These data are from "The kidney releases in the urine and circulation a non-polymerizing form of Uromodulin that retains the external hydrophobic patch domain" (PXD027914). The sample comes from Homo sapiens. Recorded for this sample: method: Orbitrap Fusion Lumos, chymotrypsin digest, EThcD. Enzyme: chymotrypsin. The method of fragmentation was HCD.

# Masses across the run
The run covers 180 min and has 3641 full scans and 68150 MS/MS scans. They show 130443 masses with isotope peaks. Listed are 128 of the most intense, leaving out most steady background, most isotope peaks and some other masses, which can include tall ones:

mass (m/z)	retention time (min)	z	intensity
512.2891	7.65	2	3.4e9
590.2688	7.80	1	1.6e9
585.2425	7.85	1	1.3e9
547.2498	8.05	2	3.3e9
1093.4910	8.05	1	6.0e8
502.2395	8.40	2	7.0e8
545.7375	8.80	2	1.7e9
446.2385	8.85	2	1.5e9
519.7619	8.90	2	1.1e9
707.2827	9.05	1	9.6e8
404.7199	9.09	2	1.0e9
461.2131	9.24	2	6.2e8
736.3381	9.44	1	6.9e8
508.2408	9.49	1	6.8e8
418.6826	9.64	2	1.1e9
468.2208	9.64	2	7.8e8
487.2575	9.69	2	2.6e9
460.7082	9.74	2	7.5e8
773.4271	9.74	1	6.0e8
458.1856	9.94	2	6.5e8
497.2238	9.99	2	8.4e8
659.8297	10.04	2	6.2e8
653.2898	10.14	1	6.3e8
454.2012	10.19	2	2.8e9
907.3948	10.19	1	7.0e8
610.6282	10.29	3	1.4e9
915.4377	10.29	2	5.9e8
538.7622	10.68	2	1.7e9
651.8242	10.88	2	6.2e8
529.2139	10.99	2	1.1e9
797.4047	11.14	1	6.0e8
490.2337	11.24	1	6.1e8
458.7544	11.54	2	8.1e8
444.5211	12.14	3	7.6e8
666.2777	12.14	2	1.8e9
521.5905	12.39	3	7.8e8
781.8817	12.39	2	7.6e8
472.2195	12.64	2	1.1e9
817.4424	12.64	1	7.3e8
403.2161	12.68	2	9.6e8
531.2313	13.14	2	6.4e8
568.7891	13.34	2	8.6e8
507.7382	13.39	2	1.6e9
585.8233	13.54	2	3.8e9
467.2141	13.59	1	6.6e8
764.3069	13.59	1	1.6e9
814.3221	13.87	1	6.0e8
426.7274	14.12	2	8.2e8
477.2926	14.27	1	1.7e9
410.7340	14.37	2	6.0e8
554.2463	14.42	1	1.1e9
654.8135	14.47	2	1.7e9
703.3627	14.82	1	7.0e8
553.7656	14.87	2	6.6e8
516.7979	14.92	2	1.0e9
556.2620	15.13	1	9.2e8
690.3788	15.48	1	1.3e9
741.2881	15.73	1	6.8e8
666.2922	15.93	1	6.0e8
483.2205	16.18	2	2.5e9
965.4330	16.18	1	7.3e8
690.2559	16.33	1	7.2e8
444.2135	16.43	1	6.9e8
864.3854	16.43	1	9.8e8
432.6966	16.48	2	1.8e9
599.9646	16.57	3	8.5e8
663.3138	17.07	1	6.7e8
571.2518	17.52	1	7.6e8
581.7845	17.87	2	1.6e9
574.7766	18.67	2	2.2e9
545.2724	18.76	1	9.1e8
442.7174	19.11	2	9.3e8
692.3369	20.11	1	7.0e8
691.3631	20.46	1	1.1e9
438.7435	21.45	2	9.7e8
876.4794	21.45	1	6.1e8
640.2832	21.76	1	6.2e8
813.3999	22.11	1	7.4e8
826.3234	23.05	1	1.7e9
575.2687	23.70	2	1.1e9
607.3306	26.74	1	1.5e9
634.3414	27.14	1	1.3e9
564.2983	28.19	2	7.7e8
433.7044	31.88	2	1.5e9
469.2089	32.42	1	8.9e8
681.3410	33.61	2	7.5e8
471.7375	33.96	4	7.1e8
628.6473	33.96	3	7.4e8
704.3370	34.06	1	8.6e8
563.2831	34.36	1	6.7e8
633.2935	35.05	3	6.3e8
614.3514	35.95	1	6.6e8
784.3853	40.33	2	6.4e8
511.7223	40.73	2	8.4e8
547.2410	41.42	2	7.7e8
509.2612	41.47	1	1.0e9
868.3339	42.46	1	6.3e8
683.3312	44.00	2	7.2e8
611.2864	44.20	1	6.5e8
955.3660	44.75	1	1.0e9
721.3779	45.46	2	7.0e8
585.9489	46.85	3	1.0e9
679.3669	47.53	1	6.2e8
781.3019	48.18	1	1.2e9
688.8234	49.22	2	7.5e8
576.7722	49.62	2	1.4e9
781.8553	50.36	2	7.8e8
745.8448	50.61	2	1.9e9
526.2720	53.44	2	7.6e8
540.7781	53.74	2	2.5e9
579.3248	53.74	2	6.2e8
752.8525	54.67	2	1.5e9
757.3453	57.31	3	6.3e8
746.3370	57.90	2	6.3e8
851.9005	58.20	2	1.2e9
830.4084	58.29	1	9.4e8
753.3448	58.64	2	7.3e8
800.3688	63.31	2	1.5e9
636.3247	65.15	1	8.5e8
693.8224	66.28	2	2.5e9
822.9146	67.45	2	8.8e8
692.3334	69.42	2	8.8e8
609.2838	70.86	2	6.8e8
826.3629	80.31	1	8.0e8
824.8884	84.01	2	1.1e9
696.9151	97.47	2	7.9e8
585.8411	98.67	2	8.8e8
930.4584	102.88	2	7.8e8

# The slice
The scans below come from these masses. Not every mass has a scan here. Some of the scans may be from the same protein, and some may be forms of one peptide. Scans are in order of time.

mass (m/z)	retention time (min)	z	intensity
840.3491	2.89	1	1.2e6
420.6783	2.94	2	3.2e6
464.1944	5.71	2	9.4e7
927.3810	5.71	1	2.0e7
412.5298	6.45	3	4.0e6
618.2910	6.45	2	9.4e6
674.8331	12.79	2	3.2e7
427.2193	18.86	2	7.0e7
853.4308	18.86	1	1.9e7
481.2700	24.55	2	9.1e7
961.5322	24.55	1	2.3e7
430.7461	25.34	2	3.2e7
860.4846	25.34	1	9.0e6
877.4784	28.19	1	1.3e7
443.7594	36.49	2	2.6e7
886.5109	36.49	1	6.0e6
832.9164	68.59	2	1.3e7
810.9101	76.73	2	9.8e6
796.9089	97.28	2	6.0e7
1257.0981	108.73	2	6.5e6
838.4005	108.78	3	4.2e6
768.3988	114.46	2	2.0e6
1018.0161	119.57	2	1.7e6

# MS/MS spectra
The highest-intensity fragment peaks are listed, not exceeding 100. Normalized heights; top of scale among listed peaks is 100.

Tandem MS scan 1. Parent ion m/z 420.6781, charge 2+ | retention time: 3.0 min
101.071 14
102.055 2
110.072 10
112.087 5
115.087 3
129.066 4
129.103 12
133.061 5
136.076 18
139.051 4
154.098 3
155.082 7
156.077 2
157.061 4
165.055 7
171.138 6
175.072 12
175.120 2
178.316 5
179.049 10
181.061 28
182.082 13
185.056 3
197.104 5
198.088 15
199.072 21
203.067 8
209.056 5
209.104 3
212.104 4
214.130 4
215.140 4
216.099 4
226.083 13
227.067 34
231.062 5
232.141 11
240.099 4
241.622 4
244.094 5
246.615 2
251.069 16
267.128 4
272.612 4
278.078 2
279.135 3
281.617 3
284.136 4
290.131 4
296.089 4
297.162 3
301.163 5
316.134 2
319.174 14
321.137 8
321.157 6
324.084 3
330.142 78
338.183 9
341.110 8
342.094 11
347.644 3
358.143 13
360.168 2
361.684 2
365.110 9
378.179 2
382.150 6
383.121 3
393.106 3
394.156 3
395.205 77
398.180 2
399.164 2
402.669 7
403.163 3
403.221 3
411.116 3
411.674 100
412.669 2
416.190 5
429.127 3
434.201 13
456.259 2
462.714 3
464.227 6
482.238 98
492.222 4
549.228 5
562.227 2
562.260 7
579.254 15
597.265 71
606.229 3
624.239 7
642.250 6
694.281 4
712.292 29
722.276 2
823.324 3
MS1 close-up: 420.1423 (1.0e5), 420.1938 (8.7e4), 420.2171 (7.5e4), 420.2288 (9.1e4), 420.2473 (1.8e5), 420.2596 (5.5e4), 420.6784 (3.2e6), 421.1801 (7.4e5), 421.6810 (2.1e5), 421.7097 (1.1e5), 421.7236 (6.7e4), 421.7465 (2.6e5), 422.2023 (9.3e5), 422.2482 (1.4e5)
Interpreted peaks:
| m/z | ion |
|---|---|
| 182.08 | y1 |
| 338.18 | y2 |
| 395.21 | y3 |
| 482.24 | y4 |
| 241.62 | y4^2+ |
| 597.27 | y5 |
| 712.29 | y6 |
| 244.09 | b2 |
| 330.14 | b6^2+ |
| 321.16 | y2-17 |
| 378.18 | y3-17 |
| 464.23 | y4-18 |
| 579.25 | y5-18 |
| 290.13 | y5-18^2+ |
| 694.28 | y6-18 |
| 347.64 | y6-18^2+ |
| 226.08 | b2-18 |
| 227.07 | b2-17 |
| 341.11 | b3-18 |
| 342.09 | b3-17 |
| 429.13 | b4-17 |
| 642.25 | b6-17 |
| 321.14 | b6-18^2+ |
| 101.07 | a1 |
| 216.10 | a2 |
| 411.67 | prec-18^2+ |
| 175.07 | internal-DS-28 |
| 185.06 | internal-DS-18 |
| 203.07 | internal-DS |
| 214.13 | internal-GR |
| 231.06 | internal-DD |
| 301.16 | internal-SGR |
| 416.19 | internal-DSGR |
| 112.09 | imm R-17 |
| 136.08 | imm Y |
Putative IDs: {"QDDSGRY": "very high"}
Protein: Polymeric immunoglobulin receptor (PIGR, P01833)

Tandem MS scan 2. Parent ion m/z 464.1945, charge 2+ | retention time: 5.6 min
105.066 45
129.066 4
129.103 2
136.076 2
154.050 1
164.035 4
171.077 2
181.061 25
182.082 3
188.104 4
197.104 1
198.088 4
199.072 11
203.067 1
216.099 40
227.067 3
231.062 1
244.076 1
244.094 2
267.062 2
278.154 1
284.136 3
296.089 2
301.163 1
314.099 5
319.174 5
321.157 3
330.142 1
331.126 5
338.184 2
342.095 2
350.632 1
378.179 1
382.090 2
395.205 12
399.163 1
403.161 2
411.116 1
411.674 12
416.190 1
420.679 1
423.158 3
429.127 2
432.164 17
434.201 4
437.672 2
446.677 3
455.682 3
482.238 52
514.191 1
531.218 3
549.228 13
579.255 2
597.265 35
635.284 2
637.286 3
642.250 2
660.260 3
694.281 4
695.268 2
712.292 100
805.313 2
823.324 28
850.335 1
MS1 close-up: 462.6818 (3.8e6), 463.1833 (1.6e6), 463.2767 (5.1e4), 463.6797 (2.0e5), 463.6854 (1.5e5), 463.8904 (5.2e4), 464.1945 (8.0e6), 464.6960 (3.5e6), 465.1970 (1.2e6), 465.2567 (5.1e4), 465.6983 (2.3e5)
Relative to scan 1, the neutral mass is about 87.03 Da heavier. The peaks in common include scan 1's y1, y2, y3, y4, y5 and y6. Shifted by that mass: that scan's b2 to 331.13 (b3 here).
Interpreted peaks:
| m/z | ion |
|---|---|
| 182.08 | y1 |
| 338.18 | y2 |
| 395.21 | y3 |
| 482.24 | y4 |
| 597.27 | y5 |
| 712.29 | y6 |
| 420.68 | y7^2+ |
| 216.10 | b2 |
| 331.13 | b3 |
| 321.16 | y2-17 |
| 378.18 | y3-17 |
| 579.26 | y5-18 |
| 694.28 | y6-18 |
| 695.27 | y6-17 |
| 823.32 | y7-17 |
| 411.67 | y7-18^2+ |
| 198.09 | b2-18 |
| 199.07 | b2-17 |
| 314.10 | b3-17 |
| 429.13 | b4-17 |
| 188.10 | a2 |
| 455.68 | prec-17^2+ |
| 203.07 | internal-DS |
| 231.06 | internal-DD |
| 244.09 | internal-QD |
| 301.16 | internal-SGR |
| 416.19 | internal-DSGR |
| 136.08 | imm Y |
Putative IDs: {"SQDDSGRY": "very high"}
Protein: Polymeric immunoglobulin receptor (PIGR, P01833)

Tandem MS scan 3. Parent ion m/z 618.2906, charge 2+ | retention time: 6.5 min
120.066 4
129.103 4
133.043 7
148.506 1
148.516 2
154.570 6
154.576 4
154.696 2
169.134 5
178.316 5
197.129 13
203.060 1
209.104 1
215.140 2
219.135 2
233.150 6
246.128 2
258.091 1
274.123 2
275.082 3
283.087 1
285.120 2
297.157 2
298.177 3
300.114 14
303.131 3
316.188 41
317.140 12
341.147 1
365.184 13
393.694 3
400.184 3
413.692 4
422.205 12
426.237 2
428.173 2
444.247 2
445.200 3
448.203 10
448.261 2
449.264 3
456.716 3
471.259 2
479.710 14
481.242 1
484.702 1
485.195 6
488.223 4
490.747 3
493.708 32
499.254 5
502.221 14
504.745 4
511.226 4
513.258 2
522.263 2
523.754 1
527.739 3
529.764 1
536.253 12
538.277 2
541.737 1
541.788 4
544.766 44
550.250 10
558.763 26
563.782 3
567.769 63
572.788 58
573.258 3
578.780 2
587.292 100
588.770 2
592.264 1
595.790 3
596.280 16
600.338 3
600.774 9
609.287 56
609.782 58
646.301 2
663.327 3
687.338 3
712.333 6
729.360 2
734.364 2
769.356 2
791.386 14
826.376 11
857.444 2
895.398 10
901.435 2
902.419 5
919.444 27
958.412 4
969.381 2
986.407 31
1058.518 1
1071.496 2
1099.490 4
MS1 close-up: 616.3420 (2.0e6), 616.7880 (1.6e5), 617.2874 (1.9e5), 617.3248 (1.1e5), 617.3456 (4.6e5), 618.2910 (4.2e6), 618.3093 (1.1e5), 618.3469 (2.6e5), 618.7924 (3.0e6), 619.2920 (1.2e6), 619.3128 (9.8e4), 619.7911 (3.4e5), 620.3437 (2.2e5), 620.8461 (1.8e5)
Interpreted peaks:
| m/z | ion |
|---|---|
| 120.07 | y1 |
| 233.15 | y2 |
| 663.33 | y6 |
| 734.36 | y7 |
| 791.39 | y8 |
| 919.44 | y9 |
| 538.28 | y10^2+ |
| 317.14 | b2 |
| 445.20 | b3 |
| 502.22 | b4 |
| 573.26 | b5 |
| 729.36 | b6 |
| 365.18 | b6^2+ |
| 393.69 | b7^2+ |
| 422.21 | b8^2+ |
| 558.76 | b10^2+ |
| 215.14 | y2-18 |
| 646.30 | y6-17 |
| 901.44 | y9-18 |
| 902.42 | y9-17 |
| 1058.52 | y10-17 |
| 529.76 | y10-17^2+ |
| 300.11 | b2-17 |
| 428.17 | b3-17 |
| 485.20 | b4-17 |
| 712.33 | b6-17 |
| 769.36 | b7-17 |
| 826.38 | b8-17 |
| 413.69 | b8-17^2+ |
| 986.41 | b9-17 |
| 493.71 | b9-17^2+ |
| 1099.49 | b10-17 |
| 550.25 | b10-17^2+ |
| 133.04 | a1 |
| 609.29 | prec-18^2+ |
| 609.78 | prec-17^2+ |
| 246.13 | internal-C[Carbamidomethyl]I-28 |
| 274.12 | internal-C[Carbamidomethyl]I |
| 275.08 | internal-GGC[Carbamidomethyl] |
Putative IDs: {"C[Carbamidomethyl]RQGARGGC[Carbamidomethyl]IT": "very high"}
Protein: Polymeric immunoglobulin receptor (PIGR, P01833)

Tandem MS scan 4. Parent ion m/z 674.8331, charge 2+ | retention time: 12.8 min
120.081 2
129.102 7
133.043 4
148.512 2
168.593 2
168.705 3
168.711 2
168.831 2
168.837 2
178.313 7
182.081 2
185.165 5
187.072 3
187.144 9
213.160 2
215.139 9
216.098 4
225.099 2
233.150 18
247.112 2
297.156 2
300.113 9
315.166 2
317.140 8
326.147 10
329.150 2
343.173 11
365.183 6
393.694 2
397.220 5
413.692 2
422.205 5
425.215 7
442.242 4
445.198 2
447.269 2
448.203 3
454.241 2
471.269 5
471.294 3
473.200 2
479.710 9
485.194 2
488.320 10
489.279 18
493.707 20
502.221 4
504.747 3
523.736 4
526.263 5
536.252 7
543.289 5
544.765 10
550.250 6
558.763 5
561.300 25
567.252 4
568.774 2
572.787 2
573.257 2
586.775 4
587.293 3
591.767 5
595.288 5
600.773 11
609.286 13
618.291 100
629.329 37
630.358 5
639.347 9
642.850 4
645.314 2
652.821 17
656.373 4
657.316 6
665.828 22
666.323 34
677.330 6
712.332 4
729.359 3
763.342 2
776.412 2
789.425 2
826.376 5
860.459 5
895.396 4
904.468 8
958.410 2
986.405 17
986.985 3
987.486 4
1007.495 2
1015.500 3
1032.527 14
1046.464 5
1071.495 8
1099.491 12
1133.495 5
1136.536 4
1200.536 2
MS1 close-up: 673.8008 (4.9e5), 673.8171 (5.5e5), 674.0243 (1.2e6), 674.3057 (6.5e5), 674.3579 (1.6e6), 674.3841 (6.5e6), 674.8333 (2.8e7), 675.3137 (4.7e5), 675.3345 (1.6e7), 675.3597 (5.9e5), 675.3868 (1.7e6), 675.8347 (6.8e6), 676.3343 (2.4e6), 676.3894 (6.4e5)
Against scan 3, this peptide measures about 113.08 Da heavier. Recurring here: scan 3's b3, b4, b5, b6, b6^2+, b7^2+, b8^2+ and b10^2+. Moved by the same mass: scan 3's y1 to 233.15 (y2 here), y6 to 776.41 (y7 here), y8 to 904.47 (y9 here), y9 to 1032.53 (y10 here).
Interpreted peaks:
| m/z | ion |
|---|---|
| 233.15 | y2 |
| 776.41 | y7 |
| 904.47 | y9 |
| 1032.53 | y10 |
| 317.14 | b2 |
| 445.20 | b3 |
| 502.22 | b4 |
| 573.26 | b5 |
| 729.36 | b6 |
| 365.18 | b6^2+ |
| 393.69 | b7^2+ |
| 422.21 | b8^2+ |
| 558.76 | b10^2+ |
| 609.29 | b11^2+ |
| 215.14 | y2-18 |
| 1015.50 | y10-17 |
| 300.11 | b2-17 |
| 485.19 | b4-17 |
| 712.33 | b6-17 |
| 826.38 | b8-17 |
| 413.69 | b8-17^2+ |
| 986.41 | b9-17 |
| 493.71 | b9-17^2+ |
| 1099.49 | b10-17 |
| 550.25 | b10-17^2+ |
| 1200.54 | b11-17 |
| 600.77 | b11-17^2+ |
| 133.04 | a1 |
| 665.83 | prec-18^2+ |
| 666.32 | prec-17^2+ |
Putative IDs: {"C[Carbamidomethyl]RQGARGGC[Carbamidomethyl]ITL": "very high"}
Protein: Polymeric immunoglobulin receptor (PIGR, P01833)

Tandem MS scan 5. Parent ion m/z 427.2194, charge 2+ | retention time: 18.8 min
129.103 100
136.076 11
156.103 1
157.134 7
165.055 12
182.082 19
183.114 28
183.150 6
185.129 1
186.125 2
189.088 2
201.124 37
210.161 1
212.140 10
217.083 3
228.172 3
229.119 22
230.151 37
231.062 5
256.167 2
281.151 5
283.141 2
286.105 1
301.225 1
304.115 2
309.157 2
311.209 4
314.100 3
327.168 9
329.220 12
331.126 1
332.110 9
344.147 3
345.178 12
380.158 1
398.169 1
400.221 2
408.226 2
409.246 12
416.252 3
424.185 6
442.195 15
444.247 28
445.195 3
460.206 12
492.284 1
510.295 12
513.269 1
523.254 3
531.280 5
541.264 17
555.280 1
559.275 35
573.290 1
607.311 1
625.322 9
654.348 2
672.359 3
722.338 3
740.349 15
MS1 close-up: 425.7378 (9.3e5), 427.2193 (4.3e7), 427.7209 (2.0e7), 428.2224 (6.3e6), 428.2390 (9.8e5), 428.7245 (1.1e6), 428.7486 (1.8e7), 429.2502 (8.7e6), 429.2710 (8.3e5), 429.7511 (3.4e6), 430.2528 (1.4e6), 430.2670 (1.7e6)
Interpreted peaks:
| m/z | ion |
|---|---|
| 182.08 | y1 |
| 281.15 | y2 |
| 409.25 | y3 |
| 510.30 | y4 |
| 625.32 | y5 |
| 740.35 | y6 |
| 229.12 | b2 |
| 344.15 | b3 |
| 445.20 | b4 |
| 573.29 | b5 |
| 672.36 | b6 |
| 492.28 | y4-18 |
| 607.31 | y5-18 |
| 722.34 | y6-18 |
| 555.28 | b5-18 |
| 654.35 | b6-18 |
| 201.12 | a2 |
| 311.21 | internal-TKV-18 |
| 314.10 | internal-N[Deamidated]DT-18 |
| 327.17 | internal-DTK-18 |
| 329.22 | internal-TKV |
| 332.11 | internal-N[Deamidated]DT |
| 345.18 | internal-DTK |
| 444.25 | internal-DTKV |
| 460.21 | internal-N[Deamidated]DTK |
| 136.08 | imm Y |
Putative IDs: {"LN[Deamidated]DTKVY": "very high"}
Protein: Polymeric immunoglobulin receptor (PIGR, P01833)

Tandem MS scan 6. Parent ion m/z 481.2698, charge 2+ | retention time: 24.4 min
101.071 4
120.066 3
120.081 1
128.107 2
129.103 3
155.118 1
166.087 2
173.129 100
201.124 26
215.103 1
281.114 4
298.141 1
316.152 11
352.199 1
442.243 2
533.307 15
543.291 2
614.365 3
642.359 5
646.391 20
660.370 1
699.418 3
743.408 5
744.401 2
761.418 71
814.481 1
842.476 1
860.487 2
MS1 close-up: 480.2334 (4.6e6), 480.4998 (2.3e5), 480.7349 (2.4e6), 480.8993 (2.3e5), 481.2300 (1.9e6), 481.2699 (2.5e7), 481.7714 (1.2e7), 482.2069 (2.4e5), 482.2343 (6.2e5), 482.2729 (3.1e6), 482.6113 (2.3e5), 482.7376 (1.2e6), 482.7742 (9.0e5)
Interpreted peaks:
| m/z | ion |
|---|---|
| 120.07 | y1 |
| 533.31 | y5 |
| 646.39 | y6 |
| 761.42 | y7 |
| 860.49 | y8 |
| 201.12 | b2 |
| 316.15 | b3 |
| 642.36 | b6 |
| 743.41 | b7 |
| 842.48 | b8 |
| 298.14 | b3-18 |
| 173.13 | a2 |
| 614.37 | a6 |
| 814.48 | a8 |
| 215.10 | internal-VD |
| 442.24 | internal-DLGR |
Putative IDs: {"TVDLGRTVT": "very high"}
Protein: Polymeric immunoglobulin receptor (PIGR, P01833)

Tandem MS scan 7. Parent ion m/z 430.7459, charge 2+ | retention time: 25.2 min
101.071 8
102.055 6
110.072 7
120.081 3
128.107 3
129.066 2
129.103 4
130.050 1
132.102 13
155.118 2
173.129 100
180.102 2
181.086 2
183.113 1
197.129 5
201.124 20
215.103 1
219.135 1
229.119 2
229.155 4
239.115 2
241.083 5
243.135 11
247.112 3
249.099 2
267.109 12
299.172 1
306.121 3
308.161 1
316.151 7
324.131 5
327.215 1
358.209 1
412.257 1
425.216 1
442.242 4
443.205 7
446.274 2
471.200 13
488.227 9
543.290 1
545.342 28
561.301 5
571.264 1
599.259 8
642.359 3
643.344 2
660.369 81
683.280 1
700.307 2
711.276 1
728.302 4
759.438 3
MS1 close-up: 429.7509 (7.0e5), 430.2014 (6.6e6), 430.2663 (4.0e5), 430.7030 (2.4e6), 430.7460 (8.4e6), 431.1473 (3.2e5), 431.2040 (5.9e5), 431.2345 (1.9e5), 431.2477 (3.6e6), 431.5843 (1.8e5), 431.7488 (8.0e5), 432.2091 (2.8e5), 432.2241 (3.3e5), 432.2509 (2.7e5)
Compared with scan 6, this peptide measures about 101.05 Da lighter. Shared peaks include scan 6's b2, b3 and b6. Shifted by that mass: that scan's y6 to 545.34 (y5 here), y7 to 660.37 (y6 here), y8 to 759.44 (y7 here).
Interpreted peaks:
| m/z | ion |
|---|---|
| 219.14 | y2 |
| 545.34 | y5 |
| 660.37 | y6 |
| 759.44 | y7 |
| 201.12 | b2 |
| 316.15 | b3 |
| 642.36 | b6 |
| 358.21 | y3-17 |
| 643.34 | y6-17 |
| 183.11 | b2-18 |
| 173.13 | a2 |
| 215.10 | internal-VD |
| 229.12 | internal-DL |
| 327.22 | internal-LGR |
| 442.24 | internal-DLGR |
Putative IDs: {"TVDLGRTV": "very high"}
Protein: Polymeric immunoglobulin receptor (PIGR, P01833)

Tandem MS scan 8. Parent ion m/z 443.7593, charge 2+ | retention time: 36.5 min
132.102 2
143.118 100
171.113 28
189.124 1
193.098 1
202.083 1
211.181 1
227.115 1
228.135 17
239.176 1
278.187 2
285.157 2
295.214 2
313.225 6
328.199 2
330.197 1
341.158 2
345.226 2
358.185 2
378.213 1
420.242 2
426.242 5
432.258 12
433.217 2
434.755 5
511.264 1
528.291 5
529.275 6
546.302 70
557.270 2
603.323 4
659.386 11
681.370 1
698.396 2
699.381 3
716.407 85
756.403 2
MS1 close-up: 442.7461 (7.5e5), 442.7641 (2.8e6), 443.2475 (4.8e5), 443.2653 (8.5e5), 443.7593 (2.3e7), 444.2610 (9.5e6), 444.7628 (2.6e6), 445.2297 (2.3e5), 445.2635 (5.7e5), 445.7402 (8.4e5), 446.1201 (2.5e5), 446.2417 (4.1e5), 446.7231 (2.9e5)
Interpreted peaks:
| m/z | ion |
|---|---|
| 132.10 | y1 |
| 189.12 | y2 |
| 345.23 | y3 |
| 432.26 | y4 |
| 546.30 | y5 |
| 659.39 | y6 |
| 330.20 | y6^2+ |
| 716.41 | y7 |
| 171.11 | b2 |
| 228.14 | b3 |
| 698.40 | b7 |
| 378.21 | b8^2+ |
| 328.20 | y3-17 |
| 528.29 | y5-18 |
| 529.28 | y5-17 |
| 699.38 | y7-17 |
| 681.37 | b7-17 |
| 143.12 | a2 |
| 434.76 | prec-18^2+ |
| 202.08 | internal-NS |
| 285.16 | internal-GIN |
| 358.19 | internal-NSR |
Putative IDs: {"GLGINSRGL": "very high"}
Protein: Polymeric immunoglobulin receptor (PIGR, P01833)

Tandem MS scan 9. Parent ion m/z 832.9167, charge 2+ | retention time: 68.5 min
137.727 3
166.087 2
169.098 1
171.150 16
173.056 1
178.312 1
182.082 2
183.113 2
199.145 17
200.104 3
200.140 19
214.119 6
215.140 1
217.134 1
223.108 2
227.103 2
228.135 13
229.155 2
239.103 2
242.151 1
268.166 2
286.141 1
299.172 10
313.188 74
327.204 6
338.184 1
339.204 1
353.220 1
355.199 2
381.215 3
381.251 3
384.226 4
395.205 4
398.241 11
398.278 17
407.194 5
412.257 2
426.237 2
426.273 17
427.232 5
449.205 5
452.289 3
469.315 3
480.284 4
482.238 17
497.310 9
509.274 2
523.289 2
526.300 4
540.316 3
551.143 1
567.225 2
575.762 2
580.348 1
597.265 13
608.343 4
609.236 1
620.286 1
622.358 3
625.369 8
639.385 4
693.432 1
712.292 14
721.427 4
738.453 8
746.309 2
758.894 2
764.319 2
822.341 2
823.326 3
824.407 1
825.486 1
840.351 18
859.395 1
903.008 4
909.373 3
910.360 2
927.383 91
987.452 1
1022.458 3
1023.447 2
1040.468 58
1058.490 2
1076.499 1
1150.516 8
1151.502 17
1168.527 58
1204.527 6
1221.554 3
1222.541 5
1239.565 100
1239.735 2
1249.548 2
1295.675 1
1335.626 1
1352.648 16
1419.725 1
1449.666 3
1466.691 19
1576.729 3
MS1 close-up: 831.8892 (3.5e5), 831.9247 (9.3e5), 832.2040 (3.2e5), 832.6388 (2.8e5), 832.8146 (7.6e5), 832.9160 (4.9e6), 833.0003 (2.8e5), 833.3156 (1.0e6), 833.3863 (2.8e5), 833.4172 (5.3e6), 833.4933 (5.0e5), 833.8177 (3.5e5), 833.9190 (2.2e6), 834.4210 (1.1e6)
Relative to scan 2, the neutral mass is about 737.44 Da heavier. Shared peaks include that scan's y1, y2, y3, y4, y5 and y6.
Interpreted peaks:
| m/z | ion |
|---|---|
| 182.08 | y1 |
| 338.18 | y2 |
| 395.21 | y3 |
| 482.24 | y4 |
| 597.27 | y5 |
| 712.29 | y6 |
| 840.35 | y7 |
| 927.38 | y8 |
| 1040.47 | y9 |
| 1168.53 | y10 |
| 1239.57 | y11 |
| 620.29 | y11^2+ |
| 1352.65 | y12 |
| 1466.69 | y13 |
| 199.15 | b2 |
| 313.19 | b3 |
| 426.27 | b4 |
| 497.31 | b5 |
| 625.37 | b6 |
| 738.45 | b7 |
| 825.49 | b8 |
| 822.34 | y7-18 |
| 823.33 | y7-17 |
| 909.37 | y8-18 |
| 910.36 | y8-17 |
| 1022.46 | y9-18 |
| 1023.45 | y9-17 |
| 1150.52 | y10-18 |
| 1151.50 | y10-17 |
| 575.76 | y10-18^2+ |
| 1221.55 | y11-18 |
| 1222.54 | y11-17 |
| 1335.63 | y12-17 |
| 1449.67 | y13-17 |
| 480.28 | b5-17 |
| 608.34 | b6-17 |
| 721.43 | b7-17 |
| 171.15 | a2 |
| 398.28 | a4 |
| 469.32 | a5 |
| 824.41 | prec-17^2+ |
| 200.10 | internal-AQ |
| 200.14 | internal-NI-28 |
| 214.12 | internal-VN |
| 228.14 | internal-NI |
| 242.15 | internal-QL |
| 299.17 | internal-NIA |
| 327.20 | internal-VNI |
| 398.24 | internal-VNIA |
| 427.23 | internal-NIAQ |
Putative IDs: {"VVNIAQLSQDDSGRY": "very high"}
Protein: Polymeric immunoglobulin receptor (PIGR, P01833)

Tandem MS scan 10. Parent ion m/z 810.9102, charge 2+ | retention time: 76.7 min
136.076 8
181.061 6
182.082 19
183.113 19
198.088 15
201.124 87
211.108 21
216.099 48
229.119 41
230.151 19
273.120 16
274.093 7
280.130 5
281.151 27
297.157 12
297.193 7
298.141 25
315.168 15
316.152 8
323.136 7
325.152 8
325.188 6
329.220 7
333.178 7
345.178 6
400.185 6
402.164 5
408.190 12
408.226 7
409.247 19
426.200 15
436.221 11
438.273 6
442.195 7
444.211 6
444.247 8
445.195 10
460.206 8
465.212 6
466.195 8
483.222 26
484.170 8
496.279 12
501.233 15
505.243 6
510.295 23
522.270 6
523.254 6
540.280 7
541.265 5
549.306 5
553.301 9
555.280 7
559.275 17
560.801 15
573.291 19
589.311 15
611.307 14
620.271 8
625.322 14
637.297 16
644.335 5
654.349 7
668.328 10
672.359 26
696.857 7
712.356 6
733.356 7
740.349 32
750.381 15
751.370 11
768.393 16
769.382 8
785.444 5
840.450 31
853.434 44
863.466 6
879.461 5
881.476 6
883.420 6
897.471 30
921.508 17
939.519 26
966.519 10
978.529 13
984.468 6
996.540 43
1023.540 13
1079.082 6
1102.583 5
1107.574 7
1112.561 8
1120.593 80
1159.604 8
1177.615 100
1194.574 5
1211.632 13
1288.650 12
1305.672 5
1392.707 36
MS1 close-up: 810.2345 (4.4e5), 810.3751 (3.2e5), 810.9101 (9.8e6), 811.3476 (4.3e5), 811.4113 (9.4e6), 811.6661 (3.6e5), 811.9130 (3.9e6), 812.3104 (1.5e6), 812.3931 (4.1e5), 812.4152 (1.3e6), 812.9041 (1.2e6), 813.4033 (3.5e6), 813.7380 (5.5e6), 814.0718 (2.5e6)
Compared with scan 5, this peptide measures about 767.38 Da heavier. Recurring here: scan 5's y1, y2, y3, y4, y5 and y6.
Interpreted peaks:
| m/z | ion |
|---|---|
| 182.08 | y1 |
| 281.15 | y2 |
| 409.25 | y3 |
| 510.30 | y4 |
| 625.32 | y5 |
| 740.35 | y6 |
| 853.43 | y7 |
| 966.52 | y8 |
| 1023.54 | y9 |
| 1120.59 | y10 |
| 560.80 | y10^2+ |
| 1177.62 | y11 |
| 589.31 | y11^2+ |
| 1305.67 | y12 |
| 1392.71 | y13 |
| 696.86 | y13^2+ |
| 229.12 | b2 |
| 316.15 | b3 |
| 444.21 | b4 |
| 501.23 | b5 |
| 768.39 | b8 |
| 881.48 | b9 |
| 1102.58 | y10-18 |
| 1159.60 | y11-18 |
| 1288.65 | y12-17 |
| 644.34 | y12-18^2+ |
| 211.11 | b2-18 |
| 298.14 | b3-18 |
| 426.20 | b4-18 |
| 483.22 | b5-18 |
| 637.30 | b7-18 |
| 750.38 | b8-18 |
| 751.37 | b8-17 |
| 863.47 | b9-18 |
| 1194.57 | b12-18 |
| 201.12 | a2 |
| 198.09 | internal-SQ-18 |
| 216.10 | internal-SQ |
| 230.15 | internal-TK |
| 273.12 | internal-SQG |
| 297.16 | internal-VSQ-18 |
| 315.17 | internal-VSQ |
| 325.19 | internal-GPGL |
| 329.22 | internal-TKV |
| 345.18 | internal-DTK |
| 444.25 | internal-DTKV |
| 445.20 | internal-LN[Deamidated]DT |
| 460.21 | internal-N[Deamidated]DTK |
| 496.28 | internal-PGLLN[Deamidated] |
| 611.31 | internal-PGLLN[Deamidated]D |
| 136.08 | imm Y |
Putative IDs: {"EVSQGPGLLN[Deamidated]DTKVY": "very high"}
Protein: Polymeric immunoglobulin receptor (PIGR, P01833)

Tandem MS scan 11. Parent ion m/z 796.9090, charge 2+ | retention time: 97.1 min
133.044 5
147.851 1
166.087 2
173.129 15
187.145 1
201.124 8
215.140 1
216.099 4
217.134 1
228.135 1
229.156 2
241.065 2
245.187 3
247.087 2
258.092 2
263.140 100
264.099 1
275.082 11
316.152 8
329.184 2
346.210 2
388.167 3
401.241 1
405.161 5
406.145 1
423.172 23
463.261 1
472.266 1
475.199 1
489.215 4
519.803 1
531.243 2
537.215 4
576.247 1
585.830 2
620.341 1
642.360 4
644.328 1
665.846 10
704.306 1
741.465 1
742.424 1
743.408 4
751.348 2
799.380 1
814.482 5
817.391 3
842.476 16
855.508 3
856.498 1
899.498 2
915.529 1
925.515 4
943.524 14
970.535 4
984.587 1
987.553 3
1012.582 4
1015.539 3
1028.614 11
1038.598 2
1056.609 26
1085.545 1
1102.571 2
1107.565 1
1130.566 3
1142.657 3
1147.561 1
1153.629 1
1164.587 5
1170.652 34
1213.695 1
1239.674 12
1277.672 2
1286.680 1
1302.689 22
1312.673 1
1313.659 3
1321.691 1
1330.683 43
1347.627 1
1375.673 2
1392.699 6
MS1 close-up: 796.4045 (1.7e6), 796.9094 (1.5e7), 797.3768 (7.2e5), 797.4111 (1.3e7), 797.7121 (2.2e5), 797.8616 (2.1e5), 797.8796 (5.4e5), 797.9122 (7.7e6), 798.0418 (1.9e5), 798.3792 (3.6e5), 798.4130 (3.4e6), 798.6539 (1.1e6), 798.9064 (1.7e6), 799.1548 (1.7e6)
Against scan 6, the neutral mass is about 631.28 Da heavier. Recurring here: scan 6's b2, b3, b6, b7 and b8. Shifted by that mass: that scan's y1 to 751.35 (y6 here), y5 to 1164.59 (y10 here), y6 to 1277.67 (y11 here), y7 to 1392.70 (y12 here).
Interpreted peaks:
| m/z | ion |
|---|---|
| 166.09 | y1 |
| 263.14 | y2 |
| 423.17 | y3 |
| 537.22 | y4 |
| 751.35 | y6 |
| 1107.57 | y9 |
| 1164.59 | y10 |
| 1277.67 | y11 |
| 1392.70 | y12 |
| 201.12 | b2 |
| 316.15 | b3 |
| 642.36 | b6 |
| 743.41 | b7 |
| 842.48 | b8 |
| 943.52 | b9 |
| 472.27 | b9^2+ |
| 1056.61 | b10 |
| 1170.65 | b11 |
| 585.83 | b11^2+ |
| 1330.68 | b12 |
| 665.85 | b12^2+ |
| 405.16 | y3-18 |
| 1147.56 | y10-17 |
| 1375.67 | y12-17 |
| 925.52 | b9-18 |
| 463.26 | b9-18^2+ |
| 1038.60 | b10-18 |
| 519.80 | b10-18^2+ |
| 1153.63 | b11-17 |
| 1312.67 | b12-18 |
| 1313.66 | b12-17 |
| 173.13 | a2 |
| 814.48 | a8 |
| 915.53 | a9 |
| 1028.61 | a10 |
| 1142.66 | a11 |
| 1302.69 | a12 |
| 187.15 | internal-TI-28 |
| 215.14 | internal-TI |
| 228.14 | internal-IN |
| 247.09 | internal-NC[Carbamidomethyl]-28 |
| 258.09 | internal-C[Carbamidomethyl]P |
| 275.08 | internal-NC[Carbamidomethyl] |
| 329.18 | internal-TIN |
| 388.17 | internal-INC[Carbamidomethyl] |
| 489.22 | internal-TINC[Carbamidomethyl] |
| 133.04 | imm C(cam) |
Putative IDs: {"TVDLGRTVTINC[Carbamidomethyl]PF": "very high"}
Protein: Polymeric immunoglobulin receptor (PIGR, P01833)

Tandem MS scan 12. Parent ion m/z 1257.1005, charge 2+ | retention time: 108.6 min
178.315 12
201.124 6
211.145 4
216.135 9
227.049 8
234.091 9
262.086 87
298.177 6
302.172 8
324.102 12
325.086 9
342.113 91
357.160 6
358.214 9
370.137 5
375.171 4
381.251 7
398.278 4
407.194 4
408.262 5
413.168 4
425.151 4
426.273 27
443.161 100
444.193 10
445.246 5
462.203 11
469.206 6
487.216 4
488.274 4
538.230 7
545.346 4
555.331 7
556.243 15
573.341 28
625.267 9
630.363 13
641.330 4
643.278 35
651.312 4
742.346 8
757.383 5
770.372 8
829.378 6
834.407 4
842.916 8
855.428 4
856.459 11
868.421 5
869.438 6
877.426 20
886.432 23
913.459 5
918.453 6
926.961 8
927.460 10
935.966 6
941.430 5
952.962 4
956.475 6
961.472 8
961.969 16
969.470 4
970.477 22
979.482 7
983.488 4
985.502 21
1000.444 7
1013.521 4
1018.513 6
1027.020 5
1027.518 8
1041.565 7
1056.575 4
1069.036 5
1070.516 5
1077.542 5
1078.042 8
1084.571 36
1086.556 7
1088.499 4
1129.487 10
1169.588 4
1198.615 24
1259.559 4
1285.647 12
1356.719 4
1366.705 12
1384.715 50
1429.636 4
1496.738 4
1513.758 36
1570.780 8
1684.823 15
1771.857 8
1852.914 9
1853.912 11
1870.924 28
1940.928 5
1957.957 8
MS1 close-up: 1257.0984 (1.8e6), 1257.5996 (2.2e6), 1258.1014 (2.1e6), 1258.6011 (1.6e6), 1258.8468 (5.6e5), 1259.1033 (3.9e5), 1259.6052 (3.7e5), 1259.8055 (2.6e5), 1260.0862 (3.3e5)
Interpreted peaks:
| m/z | ion |
|---|---|
| 342.11 | y2 |
| 443.16 | y3 |
| 556.24 | y4 |
| 643.28 | y5 |
| 742.35 | y6 |
| 829.38 | y7 |
| 1000.44 | y9 |
| 1129.49 | y10 |
| 1429.64 | y13 |
| 216.14 | b2 |
| 426.27 | b4 |
| 573.34 | b5 |
| 630.36 | b6 |
| 856.46 | b8 |
| 985.50 | b9 |
| 1084.57 | b10 |
| 1198.62 | b11 |
| 1285.65 | b12 |
| 1384.72 | b13 |
| 1513.76 | b14 |
| 757.38 | b14^2+ |
| 1570.78 | b15 |
| 1684.82 | b16 |
| 842.92 | b16^2+ |
| 1771.86 | b17 |
| 886.43 | b17^2+ |
| 1870.92 | b18 |
| 935.97 | b18^2+ |
| 1957.96 | b19 |
| 979.48 | b19^2+ |
| 1086.56 | b21^2+ |
| 324.10 | y2-18 |
| 425.15 | y3-18 |
| 538.23 | y4-18 |
| 625.27 | y5-18 |
| 408.26 | b4-18 |
| 555.33 | b5-18 |
| 1366.71 | b13-18 |
| 1496.74 | b14-17 |
| 834.41 | b16-17^2+ |
| 877.43 | b17-18^2+ |
| 1852.91 | b18-18 |
| 1853.91 | b18-17 |
| 926.96 | b18-18^2+ |
| 927.46 | b18-17^2+ |
| 1940.93 | b19-17 |
| 970.48 | b19-18^2+ |
| 1027.02 | b20-18^2+ |
| 1027.52 | b20-17^2+ |
| 1077.54 | b21-18^2+ |
| 1078.04 | b21-17^2+ |
| 398.28 | a4 |
| 545.35 | a5 |
| 1056.58 | a10 |
| 1356.72 | a13 |
| 201.12 | internal-SI |
| 211.15 | internal-PI |
| 234.09 | internal-TC[Carbamidomethyl]-28 |
| 262.09 | internal-TC[Carbamidomethyl] |
| 298.18 | internal-SPI |
| 302.17 | internal-SIT |
| 357.16 | internal-ITC[Carbamidomethyl]-18 |
| 358.21 | internal-PIF |
| 375.17 | internal-ITC[Carbamidomethyl] |
| 413.17 | internal-GPEE |
| 445.25 | internal-SPIF |
| 462.20 | internal-SITC[Carbamidomethyl] |
| 641.33 | internal-PIFGPE |
Putative IDs: {"KSPIFGPEEVNSVEGNSVSITC[Carbamidomethyl]Y": "very high"}
Protein: Polymeric immunoglobulin receptor (PIGR, P01833)

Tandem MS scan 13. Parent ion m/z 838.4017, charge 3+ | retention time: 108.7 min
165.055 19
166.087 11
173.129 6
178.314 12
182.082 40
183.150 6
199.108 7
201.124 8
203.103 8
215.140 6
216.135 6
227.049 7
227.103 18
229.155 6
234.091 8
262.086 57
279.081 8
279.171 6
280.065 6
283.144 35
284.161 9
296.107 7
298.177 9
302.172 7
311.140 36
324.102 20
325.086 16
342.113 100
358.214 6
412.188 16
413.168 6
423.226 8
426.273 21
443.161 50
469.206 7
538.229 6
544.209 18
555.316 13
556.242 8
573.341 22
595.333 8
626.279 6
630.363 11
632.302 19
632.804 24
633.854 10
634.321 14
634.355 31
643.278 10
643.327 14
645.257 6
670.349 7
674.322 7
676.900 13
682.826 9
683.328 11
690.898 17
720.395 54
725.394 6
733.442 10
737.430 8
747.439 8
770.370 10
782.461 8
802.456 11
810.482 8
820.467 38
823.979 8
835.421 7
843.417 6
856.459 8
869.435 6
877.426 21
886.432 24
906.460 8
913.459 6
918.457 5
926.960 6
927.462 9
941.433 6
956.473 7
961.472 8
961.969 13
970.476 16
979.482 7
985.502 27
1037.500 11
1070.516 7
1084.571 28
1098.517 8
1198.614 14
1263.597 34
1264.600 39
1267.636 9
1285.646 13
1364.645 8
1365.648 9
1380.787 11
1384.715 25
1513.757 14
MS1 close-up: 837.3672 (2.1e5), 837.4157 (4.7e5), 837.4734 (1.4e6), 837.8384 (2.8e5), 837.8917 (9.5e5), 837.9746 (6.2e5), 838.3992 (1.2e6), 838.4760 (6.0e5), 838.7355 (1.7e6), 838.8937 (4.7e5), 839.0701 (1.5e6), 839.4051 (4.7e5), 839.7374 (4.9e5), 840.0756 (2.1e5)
Same neutral mass as scan 12, in a different charge state and at about the same time. Shared peaks include scan 12's b13, b14, b17^2+, b19^2+, y2, y3, y4 and y5.
Interpreted peaks:
| m/z | ion |
|---|---|
| 182.08 | y1 |
| 342.11 | y2 |
| 443.16 | y3 |
| 556.24 | y4 |
| 643.28 | y5 |
| 216.14 | b2 |
| 426.27 | b4 |
| 573.34 | b5 |
| 630.36 | b6 |
| 856.46 | b8 |
| 985.50 | b9 |
| 1084.57 | b10 |
| 1198.61 | b11 |
| 1285.65 | b12 |
| 643.33 | b12^2+ |
| 1384.72 | b13 |
| 1513.76 | b14 |
| 886.43 | b17^2+ |
| 979.48 | b19^2+ |
| 324.10 | y2-18 |
| 538.23 | y4-18 |
| 199.11 | b2-17 |
| 1267.64 | b12-18 |
| 634.32 | b12-18^2+ |
| 877.43 | b17-18^2+ |
| 926.96 | b18-18^2+ |
| 970.48 | b19-18^2+ |
| 284.16 | internal-SIT-18 |
| 298.18 | internal-SPI |
| 302.17 | internal-SIT |
| 358.21 | internal-PIF |
| 413.17 | internal-GPEE |
| 927.46 | b18-18^2+ M+1 |
Putative IDs: {"KSPIFGPEEVNSVEGNSVSITC[Carbamidomethyl]Y": "very high"}
Protein: Polymeric immunoglobulin receptor (PIGR, P01833)

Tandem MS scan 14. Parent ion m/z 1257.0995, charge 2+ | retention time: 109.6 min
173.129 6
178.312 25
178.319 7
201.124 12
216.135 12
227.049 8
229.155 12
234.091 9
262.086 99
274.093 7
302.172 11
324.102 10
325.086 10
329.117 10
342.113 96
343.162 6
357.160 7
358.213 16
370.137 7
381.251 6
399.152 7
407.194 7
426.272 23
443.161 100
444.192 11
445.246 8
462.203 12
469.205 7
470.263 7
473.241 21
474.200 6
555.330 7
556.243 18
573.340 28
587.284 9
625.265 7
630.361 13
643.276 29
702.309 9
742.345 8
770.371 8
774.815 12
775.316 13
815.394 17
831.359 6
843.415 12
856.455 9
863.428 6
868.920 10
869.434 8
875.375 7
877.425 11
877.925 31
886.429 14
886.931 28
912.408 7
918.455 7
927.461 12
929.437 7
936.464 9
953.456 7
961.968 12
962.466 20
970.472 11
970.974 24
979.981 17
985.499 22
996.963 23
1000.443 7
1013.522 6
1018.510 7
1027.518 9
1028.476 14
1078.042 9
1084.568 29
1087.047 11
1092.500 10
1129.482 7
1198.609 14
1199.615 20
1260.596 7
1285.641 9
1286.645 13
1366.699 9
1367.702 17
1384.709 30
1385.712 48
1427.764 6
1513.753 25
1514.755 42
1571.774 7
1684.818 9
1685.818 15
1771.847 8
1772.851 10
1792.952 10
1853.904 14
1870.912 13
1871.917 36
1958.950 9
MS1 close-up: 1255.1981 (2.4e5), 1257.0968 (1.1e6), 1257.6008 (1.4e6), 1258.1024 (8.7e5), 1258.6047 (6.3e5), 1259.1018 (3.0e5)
Same neutral mass as scan 13, in a different charge state. The peaks in common include that scan's b12, b13, b14, b17^2+, y2, y3, y4 and y5.
Interpreted peaks:
| m/z | ion |
|---|---|
| 342.11 | y2 |
| 443.16 | y3 |
| 556.24 | y4 |
| 643.28 | y5 |
| 742.35 | y6 |
| 1000.44 | y9 |
| 1129.48 | y10 |
| 216.14 | b2 |
| 426.27 | b4 |
| 573.34 | b5 |
| 630.36 | b6 |
| 856.46 | b8 |
| 985.50 | b9 |
| 1084.57 | b10 |
| 1198.61 | b11 |
| 1285.64 | b12 |
| 1384.71 | b13 |
| 1513.75 | b14 |
| 1684.82 | b16 |
| 1771.85 | b17 |
| 886.43 | b17^2+ |
| 1870.91 | b18 |
| 324.10 | y2-18 |
| 625.27 | y5-18 |
| 555.33 | b5-18 |
| 1366.70 | b13-18 |
| 877.43 | b17-18^2+ |
| 1853.90 | b18-17 |
| 970.47 | b19-18^2+ |
| 970.97 | b19-17^2+ |
| 1078.04 | b21-17^2+ |
| 173.13 | internal-SI-28 |
| 201.12 | internal-SI |
| 234.09 | internal-TC[Carbamidomethyl]-28 |
| 262.09 | internal-TC[Carbamidomethyl] |
| 302.17 | internal-SIT |
| 343.16 | internal-EVN |
| 358.21 | internal-PIF |
| 445.25 | internal-SPIF |
| 462.20 | internal-SITC[Carbamidomethyl] |
| 886.93 | b17^2+ M+1 |
| 1199.62 | b11 M+1 |
| 1286.65 | b12 M+1 |
| 1385.71 | b13 M+1 |
| 1514.76 | b14 M+1 |
| 1685.82 | b16 M+1 |
| 1772.85 | b17 M+1 |
Putative IDs: {"KSPIFGPEEVNSVEGNSVSITC[Carbamidomethyl]Y": "very high"}
Protein: Polymeric immunoglobulin receptor (PIGR, P01833)

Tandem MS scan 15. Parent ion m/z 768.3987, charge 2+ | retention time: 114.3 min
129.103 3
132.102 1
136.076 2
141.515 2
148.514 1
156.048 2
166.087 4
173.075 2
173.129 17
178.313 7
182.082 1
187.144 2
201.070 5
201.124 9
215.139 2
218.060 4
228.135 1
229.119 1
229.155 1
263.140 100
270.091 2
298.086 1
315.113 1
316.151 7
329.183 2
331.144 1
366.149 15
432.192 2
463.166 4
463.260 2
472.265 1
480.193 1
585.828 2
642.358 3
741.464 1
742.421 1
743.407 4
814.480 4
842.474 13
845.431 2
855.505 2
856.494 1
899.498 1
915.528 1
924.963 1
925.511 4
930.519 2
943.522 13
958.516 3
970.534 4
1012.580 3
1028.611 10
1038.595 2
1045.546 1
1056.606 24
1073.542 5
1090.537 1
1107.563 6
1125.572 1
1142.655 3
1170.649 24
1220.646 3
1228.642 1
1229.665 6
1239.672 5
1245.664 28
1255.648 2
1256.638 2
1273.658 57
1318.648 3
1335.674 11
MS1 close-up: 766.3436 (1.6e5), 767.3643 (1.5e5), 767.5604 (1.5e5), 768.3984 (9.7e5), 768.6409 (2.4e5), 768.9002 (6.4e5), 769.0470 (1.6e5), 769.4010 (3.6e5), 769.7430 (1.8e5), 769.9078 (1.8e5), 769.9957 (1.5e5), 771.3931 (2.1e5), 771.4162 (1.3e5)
Compared with scan 11, the neutral mass is about 57.02 Da lighter. Shared peaks include scan 11's b8, b9, b9^2+, b10, b11, b11^2+, y1 and y2. Moved by the same mass: that scan's b12 to 1273.66, y3 to 366.15, y4 to 480.19, y10 to 1107.56, y11 to 1220.65.
Interpreted peaks:
| m/z | ion |
|---|---|
| 166.09 | y1 |
| 263.14 | y2 |
| 366.15 | y3 |
| 480.19 | y4 |
| 1107.56 | y10 |
| 1220.65 | y11 |
| 1335.67 | y12 |
| 201.12 | b2 |
| 316.15 | b3 |
| 642.36 | b6 |
| 743.41 | b7 |
| 842.47 | b8 |
| 943.52 | b9 |
| 472.27 | b9^2+ |
| 1056.61 | b10 |
| 1170.65 | b11 |
| 585.83 | b11^2+ |
| 1273.66 | b12 |
| 463.17 | y4-17 |
| 1090.54 | y10-17 |
| 1318.65 | y12-17 |
| 925.51 | b9-18 |
| 463.26 | b9-18^2+ |
| 1038.60 | b10-18 |
| 1255.65 | b12-18 |
| 1256.64 | b12-17 |
| 173.13 | a2 |
| 814.48 | a8 |
| 915.53 | a9 |
| 1028.61 | a10 |
| 1142.66 | a11 |
| 1245.66 | a12 |
| 173.08 | internal-CP-28 |
| 187.14 | internal-TI-28 |
| 201.07 | internal-CP |
| 215.14 | internal-TI |
| 218.06 | internal-NC |
| 228.14 | internal-IN |
| 229.12 | internal-DL |
| 315.11 | internal-NCP |
| 329.18 | internal-TIN |
| 331.14 | internal-INC |
| 432.19 | internal-TINC |
Putative IDs: {"TVDLGRTVTINCPF": "very high"}
Protein: Polymeric immunoglobulin receptor (PIGR, P01833)

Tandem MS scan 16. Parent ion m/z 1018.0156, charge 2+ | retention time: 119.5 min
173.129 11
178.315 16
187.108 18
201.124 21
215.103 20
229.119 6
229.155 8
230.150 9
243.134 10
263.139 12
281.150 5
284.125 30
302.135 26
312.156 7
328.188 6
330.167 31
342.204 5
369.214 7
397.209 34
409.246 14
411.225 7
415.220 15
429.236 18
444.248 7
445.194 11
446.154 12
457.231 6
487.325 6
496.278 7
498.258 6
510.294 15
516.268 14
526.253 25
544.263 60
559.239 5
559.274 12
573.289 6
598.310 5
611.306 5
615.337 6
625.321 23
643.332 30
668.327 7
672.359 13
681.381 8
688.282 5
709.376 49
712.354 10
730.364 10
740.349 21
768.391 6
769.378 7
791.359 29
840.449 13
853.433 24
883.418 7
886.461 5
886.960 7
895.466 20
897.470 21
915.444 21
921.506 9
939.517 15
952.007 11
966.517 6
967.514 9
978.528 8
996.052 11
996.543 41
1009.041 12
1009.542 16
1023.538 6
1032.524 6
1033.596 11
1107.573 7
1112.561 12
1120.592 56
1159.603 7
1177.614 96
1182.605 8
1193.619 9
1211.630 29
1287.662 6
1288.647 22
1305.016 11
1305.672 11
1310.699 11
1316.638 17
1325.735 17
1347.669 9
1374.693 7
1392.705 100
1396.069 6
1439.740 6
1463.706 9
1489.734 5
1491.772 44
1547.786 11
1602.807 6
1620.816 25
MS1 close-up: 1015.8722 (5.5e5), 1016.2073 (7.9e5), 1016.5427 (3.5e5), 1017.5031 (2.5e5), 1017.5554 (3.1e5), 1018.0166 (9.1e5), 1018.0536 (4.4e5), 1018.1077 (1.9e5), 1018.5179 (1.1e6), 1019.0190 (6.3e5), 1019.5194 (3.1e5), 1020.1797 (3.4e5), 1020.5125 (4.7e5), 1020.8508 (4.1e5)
Against scan 10, this peptide measures about 414.21 Da heavier. Shared peaks include that scan's y6, y7, y8, y9, y10, y11, y12 and y13. Moved by the same mass: scan 10's b2 to 643.33 (b6 here), b3 to 730.36 (b7 here), b5 to 915.44 (b9 here), b8 to 1182.61 (b12 here).
Interpreted peaks:
| m/z | ion |
|---|---|
| 281.15 | y2 |
| 409.25 | y3 |
| 510.29 | y4 |
| 625.32 | y5 |
| 740.35 | y6 |
| 853.43 | y7 |
| 966.52 | y8 |
| 1023.54 | y9 |
| 1120.59 | y10 |
| 1177.61 | y11 |
| 1305.67 | y12 |
| 1392.71 | y13 |
| 1491.77 | y14 |
| 1620.82 | y15 |
| 215.10 | b2 |
| 302.14 | b3 |
| 415.22 | b4 |
| 544.26 | b5 |
| 643.33 | b6 |
| 730.36 | b7 |
| 915.44 | b9 |
| 1182.61 | b12 |
| 263.14 | y2-18 |
| 1159.60 | y11-18 |
| 1287.66 | y12-18 |
| 1288.65 | y12-17 |
| 1374.69 | y13-18 |
| 1602.81 | y15-18 |
| 284.13 | b3-18 |
| 397.21 | b4-18 |
| 526.25 | b5-18 |
| 712.35 | b7-18 |
| 187.11 | a2 |
| 516.27 | a5 |
| 615.34 | a6 |
| 173.13 | internal-SL-28 |
| 201.12 | internal-SL |
| 229.12 | internal-EV |
| 230.15 | internal-TK |
| 243.13 | internal-LE |
| 312.16 | internal-SLE-18 |
| 330.17 | internal-SLE |
| 342.20 | internal-LEV |
| 429.24 | internal-VSLE |
| 444.25 | internal-DTKV |
| 445.19 | internal-LN[Deamidated]DT |
| 457.23 | internal-LLN[Deamidated]D |
| 496.28 | internal-PGLLN[Deamidated] |
| 611.31 | internal-PGLLN[Deamidated]D |
Putative IDs: {"DVSLEVSQGPGLLN[Deamidated]DTKVY": "very high"}
Protein: Polymeric immunoglobulin receptor (PIGR, P01833)

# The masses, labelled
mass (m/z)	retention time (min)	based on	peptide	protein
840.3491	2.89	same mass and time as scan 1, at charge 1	QDDSGRY	PIGR
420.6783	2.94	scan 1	QDDSGRY	PIGR
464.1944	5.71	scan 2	SQDDSGRY	PIGR
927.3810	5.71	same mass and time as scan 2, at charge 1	SQDDSGRY	PIGR
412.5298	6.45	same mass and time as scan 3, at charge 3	C[Carbamidomethyl]RQGARGGC[Carbamidomethyl]IT	PIGR
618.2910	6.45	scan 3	C[Carbamidomethyl]RQGARGGC[Carbamidomethyl]IT	PIGR
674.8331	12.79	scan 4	C[Carbamidomethyl]RQGARGGC[Carbamidomethyl]ITL	PIGR
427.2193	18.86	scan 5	LN[Deamidated]DTKVY	PIGR
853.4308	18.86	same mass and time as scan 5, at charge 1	LN[Deamidated]DTKVY	PIGR
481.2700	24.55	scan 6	TVDLGRTVT	PIGR
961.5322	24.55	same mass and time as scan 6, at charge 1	TVDLGRTVT	PIGR
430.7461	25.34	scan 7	TVDLGRTV	PIGR
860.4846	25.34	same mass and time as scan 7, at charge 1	TVDLGRTV	PIGR
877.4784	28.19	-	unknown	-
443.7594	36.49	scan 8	GLGINSRGL	PIGR
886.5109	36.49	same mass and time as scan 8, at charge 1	GLGINSRGL	PIGR
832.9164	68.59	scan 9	VVNIAQLSQDDSGRY	PIGR
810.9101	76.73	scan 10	EVSQGPGLLN[Deamidated]DTKVY	PIGR
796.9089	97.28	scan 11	TVDLGRTVTINC[Carbamidomethyl]PF	PIGR
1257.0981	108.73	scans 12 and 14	KSPIFGPEEVNSVEGNSVSITC[Carbamidomethyl]Y	PIGR
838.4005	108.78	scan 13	KSPIFGPEEVNSVEGNSVSITC[Carbamidomethyl]Y	PIGR
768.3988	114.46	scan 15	TVDLGRTVTINCPF	PIGR
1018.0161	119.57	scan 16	DVSLEVSQGPGLLN[Deamidated]DTKVY	PIGR

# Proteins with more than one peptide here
- Scans 1, 2, 3, 4, 5, 6, 7, 8, 9, 10, 11, 12, 13, 14, 15 and 16: 13 peptides of Polymeric immunoglobulin receptor (PIGR, P01833). These scans cover residues 19-41, 56-67, 94-108, 111-119 and 122-154 of its 764 residues.